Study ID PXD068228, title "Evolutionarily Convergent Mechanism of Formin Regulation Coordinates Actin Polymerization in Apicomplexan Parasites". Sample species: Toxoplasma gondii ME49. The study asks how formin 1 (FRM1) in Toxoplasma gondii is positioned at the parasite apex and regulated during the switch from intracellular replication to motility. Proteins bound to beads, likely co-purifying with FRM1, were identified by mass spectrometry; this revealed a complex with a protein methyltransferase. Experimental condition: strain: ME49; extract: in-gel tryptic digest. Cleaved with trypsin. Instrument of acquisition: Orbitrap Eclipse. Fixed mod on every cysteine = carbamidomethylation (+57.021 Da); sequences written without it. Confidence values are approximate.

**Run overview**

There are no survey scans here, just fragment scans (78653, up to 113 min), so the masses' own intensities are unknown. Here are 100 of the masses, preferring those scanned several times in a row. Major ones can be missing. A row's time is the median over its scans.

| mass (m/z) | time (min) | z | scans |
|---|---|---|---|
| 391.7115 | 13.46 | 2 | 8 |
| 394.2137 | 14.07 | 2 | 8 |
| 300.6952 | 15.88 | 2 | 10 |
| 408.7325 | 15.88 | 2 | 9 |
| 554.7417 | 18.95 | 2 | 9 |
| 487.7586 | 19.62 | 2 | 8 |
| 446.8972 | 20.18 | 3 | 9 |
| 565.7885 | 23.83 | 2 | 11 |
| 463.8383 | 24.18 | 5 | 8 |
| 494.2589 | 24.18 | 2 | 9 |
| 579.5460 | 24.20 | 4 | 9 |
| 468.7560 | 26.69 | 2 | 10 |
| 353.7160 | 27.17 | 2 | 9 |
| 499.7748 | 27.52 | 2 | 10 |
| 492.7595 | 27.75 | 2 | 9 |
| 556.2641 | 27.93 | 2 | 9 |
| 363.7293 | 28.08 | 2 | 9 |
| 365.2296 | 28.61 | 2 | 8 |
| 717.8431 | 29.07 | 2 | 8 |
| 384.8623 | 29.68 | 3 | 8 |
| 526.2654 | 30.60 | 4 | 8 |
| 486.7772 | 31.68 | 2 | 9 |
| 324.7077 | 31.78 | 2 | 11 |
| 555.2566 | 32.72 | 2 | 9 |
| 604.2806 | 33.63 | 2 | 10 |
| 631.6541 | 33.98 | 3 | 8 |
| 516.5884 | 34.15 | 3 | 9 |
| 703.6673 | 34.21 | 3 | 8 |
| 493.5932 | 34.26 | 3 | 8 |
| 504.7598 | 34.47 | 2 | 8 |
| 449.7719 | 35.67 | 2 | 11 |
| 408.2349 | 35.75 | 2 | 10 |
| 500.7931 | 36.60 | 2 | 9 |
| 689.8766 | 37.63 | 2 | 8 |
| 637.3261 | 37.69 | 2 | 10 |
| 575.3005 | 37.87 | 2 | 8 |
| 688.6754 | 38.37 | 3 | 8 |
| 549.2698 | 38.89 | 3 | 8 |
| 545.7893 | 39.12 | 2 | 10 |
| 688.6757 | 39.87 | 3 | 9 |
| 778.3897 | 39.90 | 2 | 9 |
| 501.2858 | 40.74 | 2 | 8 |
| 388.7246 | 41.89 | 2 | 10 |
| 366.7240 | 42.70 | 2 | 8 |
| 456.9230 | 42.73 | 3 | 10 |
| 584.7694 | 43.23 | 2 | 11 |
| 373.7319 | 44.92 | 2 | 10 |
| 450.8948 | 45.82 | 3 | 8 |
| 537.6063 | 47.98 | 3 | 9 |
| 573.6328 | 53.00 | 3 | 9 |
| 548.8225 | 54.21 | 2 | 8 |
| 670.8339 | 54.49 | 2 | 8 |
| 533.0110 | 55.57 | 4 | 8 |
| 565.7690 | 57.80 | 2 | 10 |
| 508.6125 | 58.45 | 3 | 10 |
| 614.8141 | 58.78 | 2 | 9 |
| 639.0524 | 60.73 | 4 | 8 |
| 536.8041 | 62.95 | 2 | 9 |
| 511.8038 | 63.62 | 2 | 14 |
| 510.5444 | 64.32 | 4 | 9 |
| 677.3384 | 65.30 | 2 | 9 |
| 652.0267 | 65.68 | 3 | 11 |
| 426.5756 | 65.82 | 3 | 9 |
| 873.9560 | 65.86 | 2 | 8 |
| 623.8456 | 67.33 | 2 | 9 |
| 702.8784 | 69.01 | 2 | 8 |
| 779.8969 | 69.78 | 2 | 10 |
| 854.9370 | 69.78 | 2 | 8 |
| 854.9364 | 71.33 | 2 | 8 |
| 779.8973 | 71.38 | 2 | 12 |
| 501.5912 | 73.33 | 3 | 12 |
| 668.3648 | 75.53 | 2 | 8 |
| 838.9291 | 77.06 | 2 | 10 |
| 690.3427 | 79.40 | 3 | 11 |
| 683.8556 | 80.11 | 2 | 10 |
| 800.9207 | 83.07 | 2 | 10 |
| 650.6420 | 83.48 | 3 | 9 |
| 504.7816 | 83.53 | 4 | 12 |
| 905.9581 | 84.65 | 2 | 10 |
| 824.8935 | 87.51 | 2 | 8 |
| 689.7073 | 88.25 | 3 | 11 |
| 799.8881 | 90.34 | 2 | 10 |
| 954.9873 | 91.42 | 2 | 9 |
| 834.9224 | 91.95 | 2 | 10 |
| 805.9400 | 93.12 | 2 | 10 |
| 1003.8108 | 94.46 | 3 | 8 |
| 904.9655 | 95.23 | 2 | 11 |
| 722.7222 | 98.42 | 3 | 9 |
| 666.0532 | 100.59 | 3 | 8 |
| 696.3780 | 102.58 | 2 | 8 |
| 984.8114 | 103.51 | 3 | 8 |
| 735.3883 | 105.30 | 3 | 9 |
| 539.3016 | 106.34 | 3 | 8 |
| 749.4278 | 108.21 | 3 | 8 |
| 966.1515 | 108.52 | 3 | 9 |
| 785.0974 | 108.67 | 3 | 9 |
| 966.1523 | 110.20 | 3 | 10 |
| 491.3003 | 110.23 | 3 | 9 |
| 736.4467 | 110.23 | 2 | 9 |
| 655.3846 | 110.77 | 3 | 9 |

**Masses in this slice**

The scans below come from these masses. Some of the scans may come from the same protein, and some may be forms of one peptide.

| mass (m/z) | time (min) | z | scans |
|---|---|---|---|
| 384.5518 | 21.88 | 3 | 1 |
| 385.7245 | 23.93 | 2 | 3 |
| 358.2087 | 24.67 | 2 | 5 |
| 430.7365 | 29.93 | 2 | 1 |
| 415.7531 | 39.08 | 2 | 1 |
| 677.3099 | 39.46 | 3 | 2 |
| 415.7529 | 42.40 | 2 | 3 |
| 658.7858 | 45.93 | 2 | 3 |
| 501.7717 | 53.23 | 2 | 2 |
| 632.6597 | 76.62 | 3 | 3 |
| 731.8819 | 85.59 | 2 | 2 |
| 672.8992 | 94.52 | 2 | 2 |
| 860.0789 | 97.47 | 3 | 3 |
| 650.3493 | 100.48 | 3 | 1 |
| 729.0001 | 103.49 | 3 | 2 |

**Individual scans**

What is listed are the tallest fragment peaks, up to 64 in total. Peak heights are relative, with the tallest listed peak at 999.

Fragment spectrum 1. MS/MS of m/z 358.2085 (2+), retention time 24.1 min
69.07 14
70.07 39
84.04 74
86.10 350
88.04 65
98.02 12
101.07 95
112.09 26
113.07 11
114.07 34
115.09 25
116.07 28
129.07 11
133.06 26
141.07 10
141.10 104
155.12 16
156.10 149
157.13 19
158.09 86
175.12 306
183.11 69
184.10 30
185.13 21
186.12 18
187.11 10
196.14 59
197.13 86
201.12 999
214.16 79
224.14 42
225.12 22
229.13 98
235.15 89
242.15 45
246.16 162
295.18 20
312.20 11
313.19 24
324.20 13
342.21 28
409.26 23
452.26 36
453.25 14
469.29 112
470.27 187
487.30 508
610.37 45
Potential peptides: {"DIVAAAR": "very low, 25%", "DLVAAAR": "very low, 10%", "something unlisted": "moderate, 65%"}
Annotation for the first candidate:
86.10 immonium L/I
88.04 a1
112.09 immonium R-NH3
158.09 y1-NH3
175.12 y1
201.12 a2
229.13 y2-NH3
242.15 internal-VAA
246.16 y2
313.19 internal-VAAA
470.27 y5-NH3
487.30 y5

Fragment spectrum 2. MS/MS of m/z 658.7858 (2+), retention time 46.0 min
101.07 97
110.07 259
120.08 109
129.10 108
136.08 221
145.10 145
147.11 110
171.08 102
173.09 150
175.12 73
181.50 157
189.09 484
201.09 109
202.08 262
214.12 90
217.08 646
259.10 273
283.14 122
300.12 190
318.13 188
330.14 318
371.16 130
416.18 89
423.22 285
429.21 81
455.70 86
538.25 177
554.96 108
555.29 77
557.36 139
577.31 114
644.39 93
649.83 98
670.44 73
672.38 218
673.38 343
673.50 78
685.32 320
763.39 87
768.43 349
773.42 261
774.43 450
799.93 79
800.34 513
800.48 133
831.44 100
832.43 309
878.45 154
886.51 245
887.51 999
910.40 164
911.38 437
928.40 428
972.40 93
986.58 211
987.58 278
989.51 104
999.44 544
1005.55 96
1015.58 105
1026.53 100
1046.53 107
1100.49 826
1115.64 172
Potential peptides: {"SETAQDFDFEK": "very high, 99%"}
Annotation:
101.07 immonium Q
120.08 immonium F
129.10 y1-H2O
145.10 internal-TA-CO
147.11 y1
173.09 internal-TA
189.09 a2
217.08 b2
300.12 b3-H2O
318.13 b3
371.16 b4-H2O
416.18 internal-TAQD
423.22 y3
455.70 y7-H2O 2+
538.25 y4
685.32 y5
800.34 y6
910.40 y7-H2O
911.38 y7-NH3
928.40 y7
999.44 y8
1100.49 y9
Another precursor seems to contribute: NSGAVLTGAALGGAR/2 at m/z 657.86, with y1 175.12, b2 202.08, b3 259.10, b4 330.14, y8 672.38, y9 773.42, y10 886.51

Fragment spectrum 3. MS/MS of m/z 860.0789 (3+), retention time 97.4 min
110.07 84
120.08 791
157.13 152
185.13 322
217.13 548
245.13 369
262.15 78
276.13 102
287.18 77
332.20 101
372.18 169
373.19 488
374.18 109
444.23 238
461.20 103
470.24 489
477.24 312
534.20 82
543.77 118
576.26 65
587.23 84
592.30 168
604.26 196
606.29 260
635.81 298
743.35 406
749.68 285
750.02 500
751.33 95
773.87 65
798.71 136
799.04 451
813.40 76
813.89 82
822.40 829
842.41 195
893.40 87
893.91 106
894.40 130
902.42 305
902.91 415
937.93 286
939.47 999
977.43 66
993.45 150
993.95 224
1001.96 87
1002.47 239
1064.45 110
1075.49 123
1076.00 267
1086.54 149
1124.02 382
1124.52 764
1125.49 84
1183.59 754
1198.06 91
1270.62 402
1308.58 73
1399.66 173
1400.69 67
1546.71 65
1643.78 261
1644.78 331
Potential peptides: {"LAFPFQACPFESPFPVHEGGSTR": "very high, 99%"}
Annotation:
110.07 immonium H
120.08 immonium F
157.13 a2
185.13 b2
217.13 internal-FP-CO
245.13 internal-FP
276.13 internal-FQ
332.20 b3
372.18 y7 2+
373.19 internal-PFQ
444.23 internal-PFQA
461.20 internal-PFES
470.24 y9 2+
477.24 y5
534.20 internal-CPFE
543.77 y10 2+
592.30 y11 2+
604.26 internal-PFQAC
606.29 y6
635.81 y12 2+
743.35 y7
749.68 y20 3+
750.02 y20 3+ isotope
773.87 y14 2+
798.71 y21 3+
813.40 y15-H2O 2+
813.89 y15-NH3 2+
822.40 y15 2+
842.41 y8
893.91 y16-NH3 2+
894.40 y16-NH3 2+ isotope
902.42 y16 2+
902.91 y16 2+ isotope
937.93 y17 2+
939.47 y9
993.45 y18-NH3 2+
993.95 y18-NH3 2+ isotope
1001.96 y18 2+
1075.49 y19 2+
1076.00 y19 2+ isotope
1086.54 y10
1124.02 y20 2+
1124.52 y20 2+ isotope
1183.59 y11
1270.62 y12
1399.66 y13
1643.78 y15
1644.78 y15 isotope

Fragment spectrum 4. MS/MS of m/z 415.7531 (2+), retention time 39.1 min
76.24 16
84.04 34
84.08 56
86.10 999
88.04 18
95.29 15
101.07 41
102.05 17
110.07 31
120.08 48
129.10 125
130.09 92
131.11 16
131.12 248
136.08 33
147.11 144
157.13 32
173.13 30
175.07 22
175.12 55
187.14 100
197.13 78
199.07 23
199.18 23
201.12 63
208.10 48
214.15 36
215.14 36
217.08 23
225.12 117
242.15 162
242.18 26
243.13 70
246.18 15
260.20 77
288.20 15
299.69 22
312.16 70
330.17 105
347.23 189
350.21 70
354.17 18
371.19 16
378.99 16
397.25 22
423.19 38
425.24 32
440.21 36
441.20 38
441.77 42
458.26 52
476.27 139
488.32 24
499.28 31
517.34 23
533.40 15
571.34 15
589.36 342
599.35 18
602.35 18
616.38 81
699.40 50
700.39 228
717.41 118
Potential peptides: {"LQIESLK": "very high, 99%"}
Annotation:
84.04 immonium E-H2O
84.08 immonium K-NH3
86.10 immonium L/I
101.07 immonium Q
102.05 immonium E
129.10 y1-H2O
130.09 y1-NH3
147.11 y1
173.13 internal-SL-CO
199.07 internal-ES-H2O
201.12 internal-SL
214.15 a2
215.14 internal-IE-CO
217.08 internal-ES
225.12 b2-NH3
242.15 b2
243.13 internal-IE
260.20 y2
312.16 internal-IES-H2O
330.17 internal-IES
347.23 y3
350.21 y6-H2O 2+
371.19 internal-QIE
458.26 y4-H2O
476.27 y4
589.36 y5
699.40 y6-H2O
700.39 y6-NH3
717.41 y6

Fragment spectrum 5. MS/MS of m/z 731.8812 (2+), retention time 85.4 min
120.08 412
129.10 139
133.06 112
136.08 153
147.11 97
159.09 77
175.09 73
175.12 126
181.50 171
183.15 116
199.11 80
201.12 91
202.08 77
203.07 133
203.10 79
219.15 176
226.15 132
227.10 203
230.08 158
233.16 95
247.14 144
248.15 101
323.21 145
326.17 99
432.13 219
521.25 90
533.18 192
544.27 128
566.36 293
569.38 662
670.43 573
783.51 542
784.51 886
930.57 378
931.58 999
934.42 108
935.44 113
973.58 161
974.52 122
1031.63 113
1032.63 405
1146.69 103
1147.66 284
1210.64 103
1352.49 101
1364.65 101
Potential peptides: {"SDNDTFLTPALLR": "very high, 99%"}
Annotation:
120.08 immonium F
175.12 y1
203.07 b2
432.13 b4
533.18 b5
569.38 y5
670.43 y6
783.51 y7
930.57 y8
1031.63 y9

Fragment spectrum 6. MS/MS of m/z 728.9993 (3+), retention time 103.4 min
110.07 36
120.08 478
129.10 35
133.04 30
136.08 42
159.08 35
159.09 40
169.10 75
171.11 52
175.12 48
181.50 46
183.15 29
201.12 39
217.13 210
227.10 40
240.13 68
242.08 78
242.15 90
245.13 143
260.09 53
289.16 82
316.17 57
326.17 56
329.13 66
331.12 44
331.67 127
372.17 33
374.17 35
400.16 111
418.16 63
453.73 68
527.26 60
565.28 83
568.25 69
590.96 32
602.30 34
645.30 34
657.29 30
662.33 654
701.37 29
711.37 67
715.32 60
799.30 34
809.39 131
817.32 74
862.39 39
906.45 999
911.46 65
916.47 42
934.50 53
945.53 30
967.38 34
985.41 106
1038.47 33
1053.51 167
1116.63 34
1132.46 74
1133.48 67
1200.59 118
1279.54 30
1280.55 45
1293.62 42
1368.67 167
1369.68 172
Potential peptides: {"GSDASPAACPAFFPFPFEGGR": "very high, 99%"}
Annotation:
120.08 immonium F
133.04 immonium C(cam)
159.08 internal-AS
169.10 internal-PA
175.12 y1
217.13 internal-FP-CO
240.13 internal-PAA
242.08 b3-H2O
245.13 internal-FP
260.09 b3
289.16 y3
316.17 internal-PAF
329.13 internal-ACP
331.12 b4
331.67 y6 2+
374.17 internal-PFE
418.16 b5
453.73 y8 2+
527.26 y9 2+
565.28 y5
568.25 internal-PAACPA
645.30 y6-NH3
657.29 b8
662.33 y6
799.30 b9-H2O
809.39 y7
817.32 b9
906.45 y8
985.41 b11
1053.51 y9
1200.59 y10
1279.54 b13
1280.55 b13 isotope
1368.67 y12
1369.68 y12 isotope

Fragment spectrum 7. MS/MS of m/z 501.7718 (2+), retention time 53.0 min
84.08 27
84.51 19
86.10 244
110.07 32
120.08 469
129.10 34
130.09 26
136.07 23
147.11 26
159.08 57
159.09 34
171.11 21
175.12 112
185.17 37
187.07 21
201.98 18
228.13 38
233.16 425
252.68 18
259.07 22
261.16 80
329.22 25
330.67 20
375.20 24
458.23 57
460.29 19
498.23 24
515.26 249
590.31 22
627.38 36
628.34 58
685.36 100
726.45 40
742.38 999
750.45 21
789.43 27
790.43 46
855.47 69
Potential peptides: {"FLGGLGPADR": "very high, 99%"}
Annotation:
86.10 immonium L/I
120.08 immonium F
159.08 internal-AD-CO
171.11 internal-LG
175.12 y1
187.07 internal-AD
228.13 internal-LGG
233.16 a2
261.16 b2
375.20 b4
458.23 y4
498.23 y5-NH3
515.26 y5
628.34 y6
685.36 y7
742.38 y8
855.47 y9

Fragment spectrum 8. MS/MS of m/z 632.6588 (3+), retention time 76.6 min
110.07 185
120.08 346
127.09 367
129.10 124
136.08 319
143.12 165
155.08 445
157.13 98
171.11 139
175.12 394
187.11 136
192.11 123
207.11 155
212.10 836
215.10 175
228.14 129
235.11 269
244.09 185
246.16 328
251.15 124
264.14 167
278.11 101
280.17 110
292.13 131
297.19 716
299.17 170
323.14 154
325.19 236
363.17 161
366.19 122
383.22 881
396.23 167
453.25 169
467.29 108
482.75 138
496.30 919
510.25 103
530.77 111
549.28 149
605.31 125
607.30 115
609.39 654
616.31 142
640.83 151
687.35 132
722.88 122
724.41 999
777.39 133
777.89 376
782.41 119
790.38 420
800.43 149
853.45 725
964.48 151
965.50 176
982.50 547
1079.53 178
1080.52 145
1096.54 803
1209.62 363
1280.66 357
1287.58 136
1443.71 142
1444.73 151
Potential peptides: {"GPGLQYALNEEDILHAR": "very high, 98%"}
Annotation:
110.07 immonium H
127.09 a2
136.08 immonium Y
143.12 internal-GL-CO
155.08 b2
171.11 internal-GL
175.12 y1
192.11 y3 2+
207.11 internal-YA-CO
212.10 b3
228.14 internal-LN
235.11 internal-YA
244.09 internal-NE
246.16 y2
264.14 internal-QY-CO
292.13 internal-QY
297.19 a4
299.17 internal-GLQ
325.19 b4
363.17 internal-QYA
366.19 y3-NH3
383.22 y3
396.23 internal-PGLQ
453.25 b5
482.75 y8-H2O 2+
496.30 y4
605.31 y10 2+
609.39 y5
616.31 b6
640.83 y11 2+
687.35 b7
724.41 y6
777.39 y13-H2O 2+
777.89 y13-NH3 2+
800.43 b8
853.45 y7
964.48 y8-H2O
982.50 y8
1096.54 y9
1209.62 y10
1280.66 y11
1287.58 b12
1443.71 y12

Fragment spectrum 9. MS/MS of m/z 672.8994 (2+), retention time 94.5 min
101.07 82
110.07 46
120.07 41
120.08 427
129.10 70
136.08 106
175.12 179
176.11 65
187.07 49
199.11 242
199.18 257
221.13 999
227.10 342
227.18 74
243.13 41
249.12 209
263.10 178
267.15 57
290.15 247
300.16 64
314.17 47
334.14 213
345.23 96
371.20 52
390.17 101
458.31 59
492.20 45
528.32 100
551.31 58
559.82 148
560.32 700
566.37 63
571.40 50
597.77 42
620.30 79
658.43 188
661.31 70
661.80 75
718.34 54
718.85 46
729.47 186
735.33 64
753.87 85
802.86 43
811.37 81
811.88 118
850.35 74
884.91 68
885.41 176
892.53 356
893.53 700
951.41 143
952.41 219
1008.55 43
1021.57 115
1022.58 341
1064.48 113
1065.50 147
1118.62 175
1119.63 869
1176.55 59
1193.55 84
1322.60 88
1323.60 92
Potential peptides: {"ILPEYASLLGLR": "very high, 99%"}
Annotation:
136.08 immonium Y
175.12 y1
199.18 a2
227.18 b2
345.23 y3
458.31 y4
559.82 y10 2+
571.40 y5
658.43 y6
729.47 y7
892.53 y8
1021.57 y9
1118.62 y10

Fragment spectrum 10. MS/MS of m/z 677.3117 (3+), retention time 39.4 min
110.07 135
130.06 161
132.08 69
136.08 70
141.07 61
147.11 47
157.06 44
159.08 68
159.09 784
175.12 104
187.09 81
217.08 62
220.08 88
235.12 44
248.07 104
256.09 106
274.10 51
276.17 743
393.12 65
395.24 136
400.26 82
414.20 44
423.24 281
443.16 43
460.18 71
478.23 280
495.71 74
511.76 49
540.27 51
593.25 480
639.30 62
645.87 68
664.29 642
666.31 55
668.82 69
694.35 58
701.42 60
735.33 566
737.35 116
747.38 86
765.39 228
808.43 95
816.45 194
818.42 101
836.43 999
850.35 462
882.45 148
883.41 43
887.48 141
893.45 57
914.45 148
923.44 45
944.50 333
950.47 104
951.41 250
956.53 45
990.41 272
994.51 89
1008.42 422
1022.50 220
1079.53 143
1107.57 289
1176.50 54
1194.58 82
Potential peptides: {"VSVHPSSAAWGTDAADSDTR": "very high, 99%"}
Annotation:
110.07 immonium H
141.07 internal-SA-H2O
159.08 internal-SA
159.09 immonium W
175.12 y1
217.08 internal-TD
235.12 internal-HP
256.09 internal-GTD-H2O
274.10 internal-GTD
276.17 y2
395.24 a4
414.20 internal-PSSAA
423.24 b4
460.18 internal-WGTD
478.23 y4
495.71 y10-H2O 2+
511.76 b10 2+
540.27 b11 2+
593.25 y5
639.30 b13-H2O 2+
664.29 y6
694.35 b7
735.33 y7
747.38 b8-H2O
765.39 b8
808.43 a9
818.42 b9-H2O
836.43 b9
850.35 y8
951.41 y9
990.41 y10-H2O
994.51 a10
1008.42 y10
1022.50 b10
1079.53 b11
1176.50 y11-H2O

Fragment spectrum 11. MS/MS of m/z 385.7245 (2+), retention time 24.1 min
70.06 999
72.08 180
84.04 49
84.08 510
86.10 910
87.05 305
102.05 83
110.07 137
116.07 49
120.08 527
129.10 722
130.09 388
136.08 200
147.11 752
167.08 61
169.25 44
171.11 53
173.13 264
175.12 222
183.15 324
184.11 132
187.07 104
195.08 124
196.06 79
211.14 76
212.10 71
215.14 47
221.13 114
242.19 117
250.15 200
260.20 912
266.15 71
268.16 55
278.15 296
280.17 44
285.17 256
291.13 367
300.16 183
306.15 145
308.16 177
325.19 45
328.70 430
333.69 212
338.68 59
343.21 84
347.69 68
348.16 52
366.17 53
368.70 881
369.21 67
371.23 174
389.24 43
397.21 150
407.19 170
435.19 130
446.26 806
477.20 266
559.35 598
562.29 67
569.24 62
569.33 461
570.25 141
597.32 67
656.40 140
Potential peptides: {"NPIGELK": "very high, 99%"}
Annotation:
70.06 immonium P
84.04 immonium E-H2O
84.08 immonium K-NH3
86.10 immonium L/I
87.05 a1
102.05 immonium E
129.10 y1-H2O
130.09 y1-NH3
147.11 y1
171.11 internal-IG
183.15 internal-PI-CO
184.11 a2
187.07 internal-GE
195.08 b2-NH3
211.14 internal-PI
212.10 b2
242.19 y2-H2O
260.20 y2
268.16 internal-PIG
300.16 internal-IGE
308.16 b3-NH3
325.19 b3
328.70 y6 2+
371.23 y3-H2O
389.24 y3
397.21 internal-PIGE
446.26 y4
559.35 y5
656.40 y6

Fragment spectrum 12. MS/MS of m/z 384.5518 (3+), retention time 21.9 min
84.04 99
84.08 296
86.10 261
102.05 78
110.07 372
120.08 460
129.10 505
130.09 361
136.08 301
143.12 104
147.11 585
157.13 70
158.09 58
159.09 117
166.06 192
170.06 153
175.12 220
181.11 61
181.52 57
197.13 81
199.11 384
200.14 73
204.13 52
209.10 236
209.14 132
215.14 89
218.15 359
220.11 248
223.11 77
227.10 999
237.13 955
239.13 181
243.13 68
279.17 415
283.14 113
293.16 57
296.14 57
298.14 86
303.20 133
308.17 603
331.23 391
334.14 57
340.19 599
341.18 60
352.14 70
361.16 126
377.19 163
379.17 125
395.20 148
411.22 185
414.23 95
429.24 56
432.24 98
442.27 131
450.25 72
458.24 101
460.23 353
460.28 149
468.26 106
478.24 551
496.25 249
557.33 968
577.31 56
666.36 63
Potential peptides: {"VHASTVPELAK": "very high, 99%"}
Annotation:
84.04 immonium E-H2O
84.08 immonium K-NH3
86.10 immonium L/I
102.05 immonium E
110.07 immonium H
129.10 y1-H2O
130.09 y1-NH3
147.11 y1
181.11 internal-HA-CO
197.13 internal-VP
199.11 internal-PE-CO
200.14 y2-H2O
209.10 internal-HA
209.14 a2
215.14 internal-EL-CO
218.15 y2
227.10 internal-PE
237.13 b2
243.13 internal-EL
279.17 y5 2+
296.14 internal-HAS
308.17 b3
331.23 y3
340.19 internal-PEL
377.19 b4-H2O
395.20 b4
411.22 internal-PELA
414.23 y8-NH3 2+
442.27 y4-H2O
468.26 a5
478.24 b5-H2O
496.25 b5
557.33 y5
577.31 b6-H2O

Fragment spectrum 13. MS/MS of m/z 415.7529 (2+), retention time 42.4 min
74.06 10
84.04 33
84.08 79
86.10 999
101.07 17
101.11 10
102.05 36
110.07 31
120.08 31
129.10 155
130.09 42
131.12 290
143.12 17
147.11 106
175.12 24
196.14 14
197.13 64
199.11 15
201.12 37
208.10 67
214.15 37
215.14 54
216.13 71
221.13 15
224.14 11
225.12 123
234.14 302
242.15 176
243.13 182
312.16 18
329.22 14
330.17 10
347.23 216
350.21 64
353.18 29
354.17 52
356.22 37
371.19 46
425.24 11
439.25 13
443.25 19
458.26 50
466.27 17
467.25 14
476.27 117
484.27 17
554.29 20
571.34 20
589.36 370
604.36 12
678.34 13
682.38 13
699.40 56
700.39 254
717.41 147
Same precursor as scan 4, but 3 min later. Shared peaks include that scan's b2, y1, y3, y4, y5 and y6.
Potential peptides: {"LQIESLK": "high, 90%", "LQIELSK": "very low, 5%"}
Annotation for the first candidate:
84.04 immonium E-H2O
84.08 immonium K-NH3
86.10 immonium L/I
101.07 immonium Q
101.11 immonium K
102.05 immonium E
129.10 y1-H2O
130.09 y1-NH3
147.11 y1
201.12 internal-SL
214.15 a2
215.14 internal-IE-CO
224.14 b2-H2O
225.12 b2-NH3
242.15 b2
243.13 internal-IE
312.16 internal-IES-H2O
329.22 y3-H2O
330.17 internal-IES
347.23 y3
350.21 y6-H2O 2+
353.18 internal-QIE-H2O
371.19 internal-QIE
443.25 internal-IESL
458.26 y4-H2O
466.27 b4-H2O
467.25 b4-NH3
476.27 y4
484.27 b4
554.29 b5-NH3
589.36 y5
699.40 y6-H2O
700.39 y6-NH3
717.41 y6

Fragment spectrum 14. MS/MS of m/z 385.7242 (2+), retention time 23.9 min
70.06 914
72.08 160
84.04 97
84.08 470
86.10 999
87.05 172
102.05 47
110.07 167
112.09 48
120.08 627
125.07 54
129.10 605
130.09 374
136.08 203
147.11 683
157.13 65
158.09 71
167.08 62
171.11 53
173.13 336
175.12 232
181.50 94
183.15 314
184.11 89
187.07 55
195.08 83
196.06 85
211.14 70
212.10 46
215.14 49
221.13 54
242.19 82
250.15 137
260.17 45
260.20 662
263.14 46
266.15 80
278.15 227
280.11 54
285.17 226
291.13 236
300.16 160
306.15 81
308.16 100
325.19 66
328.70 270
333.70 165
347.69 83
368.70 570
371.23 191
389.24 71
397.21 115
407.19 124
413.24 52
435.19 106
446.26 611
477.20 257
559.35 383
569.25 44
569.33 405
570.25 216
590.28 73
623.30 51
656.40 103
Same precursor as scan 11 and at about the same time. Recurring here: that scan's b3, y1, y2, y3, y4, y5, y6 and y6 2+.
Potential peptides: {"NPIGELK": "very high, 99%"}
Annotation:
70.06 immonium P
84.04 immonium E-H2O
84.08 immonium K-NH3
86.10 immonium L/I
87.05 a1
102.05 immonium E
129.10 y1-H2O
130.09 y1-NH3
147.11 y1
171.11 internal-IG
183.15 internal-PI-CO
184.11 a2
187.07 internal-GE
195.08 b2-NH3
211.14 internal-PI
212.10 b2
242.19 y2-H2O
260.20 y2
300.16 internal-IGE
308.16 b3-NH3
325.19 b3
328.70 y6 2+
371.23 y3-H2O
389.24 y3
397.21 internal-PIGE
413.24 internal-IGEL
446.26 y4
559.35 y5
656.40 y6

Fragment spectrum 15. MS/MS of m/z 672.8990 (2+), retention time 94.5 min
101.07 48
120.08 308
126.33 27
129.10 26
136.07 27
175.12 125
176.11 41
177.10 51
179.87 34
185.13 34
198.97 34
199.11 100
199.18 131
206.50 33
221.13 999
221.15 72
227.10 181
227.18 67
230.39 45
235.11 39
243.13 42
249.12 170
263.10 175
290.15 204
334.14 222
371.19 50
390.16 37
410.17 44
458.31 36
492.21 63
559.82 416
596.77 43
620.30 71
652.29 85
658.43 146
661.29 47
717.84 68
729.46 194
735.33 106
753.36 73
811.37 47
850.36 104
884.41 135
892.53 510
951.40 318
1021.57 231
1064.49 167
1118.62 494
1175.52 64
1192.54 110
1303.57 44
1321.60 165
The same precursor as scan 9 and at about the same time. Recurring here: scan 9's y1, y4, y6, y7, y8, y9, y10 and y10 2+.
Potential peptides: {"ILPEYASLLGLR": "very high, 99%"}
Annotation:
136.07 immonium Y
175.12 y1
199.18 a2
227.18 b2
390.16 internal-PEY
458.31 y4
559.82 y10 2+
658.43 y6
729.46 y7
892.53 y8
1021.57 y9
1118.62 y10

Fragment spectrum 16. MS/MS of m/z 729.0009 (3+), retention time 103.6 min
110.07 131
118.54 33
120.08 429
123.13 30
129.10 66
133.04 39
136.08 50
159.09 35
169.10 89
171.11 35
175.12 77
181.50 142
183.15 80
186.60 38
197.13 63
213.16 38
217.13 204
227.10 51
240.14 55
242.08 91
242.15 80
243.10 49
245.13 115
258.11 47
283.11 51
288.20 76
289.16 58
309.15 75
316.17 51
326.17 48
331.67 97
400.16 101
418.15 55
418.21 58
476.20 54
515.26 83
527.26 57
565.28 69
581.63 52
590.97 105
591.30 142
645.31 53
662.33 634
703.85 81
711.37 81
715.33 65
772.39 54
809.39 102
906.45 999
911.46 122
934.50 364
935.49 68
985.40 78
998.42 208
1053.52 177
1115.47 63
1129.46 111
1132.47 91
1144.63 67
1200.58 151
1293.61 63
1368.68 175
The same precursor as scan 6 and at about the same time. Shared peaks include scan 6's y6, y6 2+, y7, y8, y9, y9 2+, y10 and y12.
Potential peptides: {"GSDASPAACPAFFPFPFEGGR": "very high, 99%"}
Annotation:
120.08 immonium F
133.04 immonium C(cam)
169.10 internal-PA
175.12 y1
217.13 internal-FP-CO
240.14 internal-PAA
242.08 b3-H2O
245.13 internal-FP
289.16 y3
316.17 internal-PAF
331.67 y6 2+
418.15 b5
418.21 y4
476.20 internal-CPAF
527.26 y9 2+
565.28 y5
645.31 y6-NH3
662.33 y6
809.39 y7
906.45 y8
985.40 b11
1053.52 y9
1132.47 b12
1200.58 y10
1368.68 y12

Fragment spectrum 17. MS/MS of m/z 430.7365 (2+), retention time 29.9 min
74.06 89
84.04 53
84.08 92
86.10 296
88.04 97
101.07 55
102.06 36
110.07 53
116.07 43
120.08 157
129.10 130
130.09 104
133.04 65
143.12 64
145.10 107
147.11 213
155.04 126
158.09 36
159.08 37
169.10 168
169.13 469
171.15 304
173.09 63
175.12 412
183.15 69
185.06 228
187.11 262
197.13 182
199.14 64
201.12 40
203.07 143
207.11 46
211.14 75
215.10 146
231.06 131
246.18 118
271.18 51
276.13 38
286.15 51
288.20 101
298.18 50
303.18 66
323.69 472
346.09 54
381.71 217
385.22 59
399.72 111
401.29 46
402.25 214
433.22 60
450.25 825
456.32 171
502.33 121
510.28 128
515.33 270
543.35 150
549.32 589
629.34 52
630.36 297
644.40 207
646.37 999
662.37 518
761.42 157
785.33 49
Potential peptides: {"VDPVFQR": "very high, 99%"}
Annotation:
84.04 immonium Q-NH3
88.04 immonium D
101.07 immonium Q
120.08 immonium F
158.09 y1-NH3
175.12 y1
187.11 a2
215.10 b2
286.15 y2-NH3
303.18 y2
323.69 y5 2+
433.22 y3-NH3
450.25 y3
549.32 y4
629.34 y5-NH3
646.37 y5

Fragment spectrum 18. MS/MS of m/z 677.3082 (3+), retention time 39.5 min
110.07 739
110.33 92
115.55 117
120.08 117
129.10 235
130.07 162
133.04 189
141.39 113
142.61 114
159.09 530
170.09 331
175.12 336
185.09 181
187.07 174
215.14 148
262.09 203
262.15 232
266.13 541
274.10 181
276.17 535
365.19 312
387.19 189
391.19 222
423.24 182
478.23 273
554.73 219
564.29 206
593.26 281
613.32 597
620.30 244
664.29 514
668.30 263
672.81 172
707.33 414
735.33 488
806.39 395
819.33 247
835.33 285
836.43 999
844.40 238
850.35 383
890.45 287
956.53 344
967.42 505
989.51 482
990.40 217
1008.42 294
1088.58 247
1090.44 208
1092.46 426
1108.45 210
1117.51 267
The same precursor as scan 10 and at about the same time. The peaks in common include that scan's y1, y2, y4, y5, y6, y7, y8 and y10.
Potential peptides: {"VSVHPSSAAWGTDAADSDTR": "high, 90%"}
Annotation:
110.07 immonium H
159.09 immonium W
175.12 y1
274.10 internal-GTD
276.17 y2
391.19 y3
423.24 b4
478.23 y4
593.26 y5
664.29 y6
735.33 y7
836.43 b9
850.35 y8
990.40 y10-H2O
1008.42 y10

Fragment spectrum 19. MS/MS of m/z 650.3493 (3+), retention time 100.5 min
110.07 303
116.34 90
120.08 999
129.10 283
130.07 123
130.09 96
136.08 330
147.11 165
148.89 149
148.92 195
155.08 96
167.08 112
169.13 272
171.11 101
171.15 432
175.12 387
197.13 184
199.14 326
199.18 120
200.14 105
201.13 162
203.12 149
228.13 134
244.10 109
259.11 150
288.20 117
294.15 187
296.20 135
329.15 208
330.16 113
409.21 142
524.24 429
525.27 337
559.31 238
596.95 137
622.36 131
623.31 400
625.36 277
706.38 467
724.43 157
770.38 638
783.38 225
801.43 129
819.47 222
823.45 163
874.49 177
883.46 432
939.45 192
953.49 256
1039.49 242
Potential peptides: {"VVETPVVNDILFVTEM(ox)K": "very high, 99%"}
Annotation:
120.08 immonium F
129.10 y1-H2O
130.09 y1-NH3
147.11 y1
169.13 internal-PV-CO
171.15 a2
197.13 internal-PV
199.14 b2
201.13 internal-VT
294.15 y2
296.20 internal-PVV
329.15 internal-VND
330.16 internal-VET
524.24 y4
525.27 internal-PVVND
623.31 y5
625.36 b6
706.38 y6-CH4SO
724.43 b7
770.38 y6
819.47 y7-CH4SO
883.46 y7
953.49 b9

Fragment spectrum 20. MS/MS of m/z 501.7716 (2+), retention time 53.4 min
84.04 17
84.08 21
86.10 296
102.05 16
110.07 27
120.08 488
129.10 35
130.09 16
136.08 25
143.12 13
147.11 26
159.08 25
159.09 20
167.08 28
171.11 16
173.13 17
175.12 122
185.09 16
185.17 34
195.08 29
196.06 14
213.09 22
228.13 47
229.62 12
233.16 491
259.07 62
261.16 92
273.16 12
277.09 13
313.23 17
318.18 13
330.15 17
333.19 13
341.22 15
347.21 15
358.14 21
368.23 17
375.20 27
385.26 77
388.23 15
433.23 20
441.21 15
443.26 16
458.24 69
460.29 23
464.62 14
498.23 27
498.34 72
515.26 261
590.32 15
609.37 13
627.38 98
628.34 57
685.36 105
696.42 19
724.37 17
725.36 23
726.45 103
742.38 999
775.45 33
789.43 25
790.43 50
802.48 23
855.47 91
Same precursor as scan 7 and at about the same time. Recurring here: that scan's b4, y1, y4, y5, y6, y7, y8 and y9.
Potential peptides: {"FLGGLGPADR": "very high, 99%"}
Annotation:
86.10 immonium L/I
120.08 immonium F
143.12 internal-LG-CO
171.11 internal-LG
175.12 y1
228.13 internal-LGG
233.16 a2
261.16 b2
318.18 b3
341.22 internal-LGGL
347.21 a4
375.20 b4
441.21 y4-NH3
458.24 y4
498.23 y5-NH3
515.26 y5
628.34 y6
685.36 y7
724.37 y8-H2O
725.36 y8-NH3
742.38 y8
855.47 y9

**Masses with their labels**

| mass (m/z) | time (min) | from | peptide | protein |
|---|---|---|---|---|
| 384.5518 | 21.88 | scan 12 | VHASTVPELAK | DUF7164 domain-containing protein (S8GBY5) |
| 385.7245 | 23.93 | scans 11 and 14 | NPIGELK | FFD and TFG box motifs protein (A0A125YUH6) |
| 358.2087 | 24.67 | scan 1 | DIVAAAR (only a guess) | DUF7164 domain-containing protein (S8GBY5), if the peptide is right |
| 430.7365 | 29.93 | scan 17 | VDPVFQR | DUF7164 domain-containing protein (S8GBY5) |
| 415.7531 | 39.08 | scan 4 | LQIESLK | DUF7164 domain-containing protein (S8GBY5) |
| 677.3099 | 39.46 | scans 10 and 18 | VSVHPSSAAWGTDAADSDTR | DUF7164 domain-containing protein (S8GBY5) |
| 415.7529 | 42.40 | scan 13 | LQIESLK | DUF7164 domain-containing protein (S8GBY5) |
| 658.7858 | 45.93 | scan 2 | SETAQDFDFEK | FFD and TFG box motifs protein (A0A125YUH6) |
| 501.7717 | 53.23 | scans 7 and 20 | FLGGLGPADR | DUF7164 domain-containing protein (S8GBY5) |
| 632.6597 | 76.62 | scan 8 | GPGLQYALNEEDILHAR | FFD and TFG box motifs protein (A0A125YUH6) |
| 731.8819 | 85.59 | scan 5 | SDNDTFLTPALLR | DUF7164 domain-containing protein (S8GBY5) |
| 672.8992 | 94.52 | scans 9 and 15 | ILPEYASLLGLR | DUF7164 domain-containing protein (S8GBY5) |
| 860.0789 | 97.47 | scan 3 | LAFPFQACPFESPFPVHEGGSTR | DUF7164 domain-containing protein (S8GBY5) |
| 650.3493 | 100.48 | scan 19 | VVETPVVNDILFVTEM(ox)K | DUF7164 domain-containing protein (S8GBY5) |
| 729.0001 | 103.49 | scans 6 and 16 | GSDASPAACPAFFPFPFEGGR | DUF7164 domain-containing protein (S8GBY5) |

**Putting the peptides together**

- Scans 2, 8, 11 and 14: 3 peptides of FFD and TFG box motifs protein (TGME49_269650, A0A125YUH6). These scans cover residues 262-278, 348-354 and 363-373 of its 492 residues.
- Scans 3, 4, 5, 6, 7, 9, 10, 12, 13, 15, 16, 17, 18, 19 and 20: 10 peptides of DUF7164 domain-containing protein (TGME49_314020, S8GBY5). These scans cover residues 353-372, 511-527, 681-693, 859-870, 905-911, 1018-1024, 1117-1139, 1230-1250 and 1329-1349 of its 1379 residues. Scan 1 may belong here too.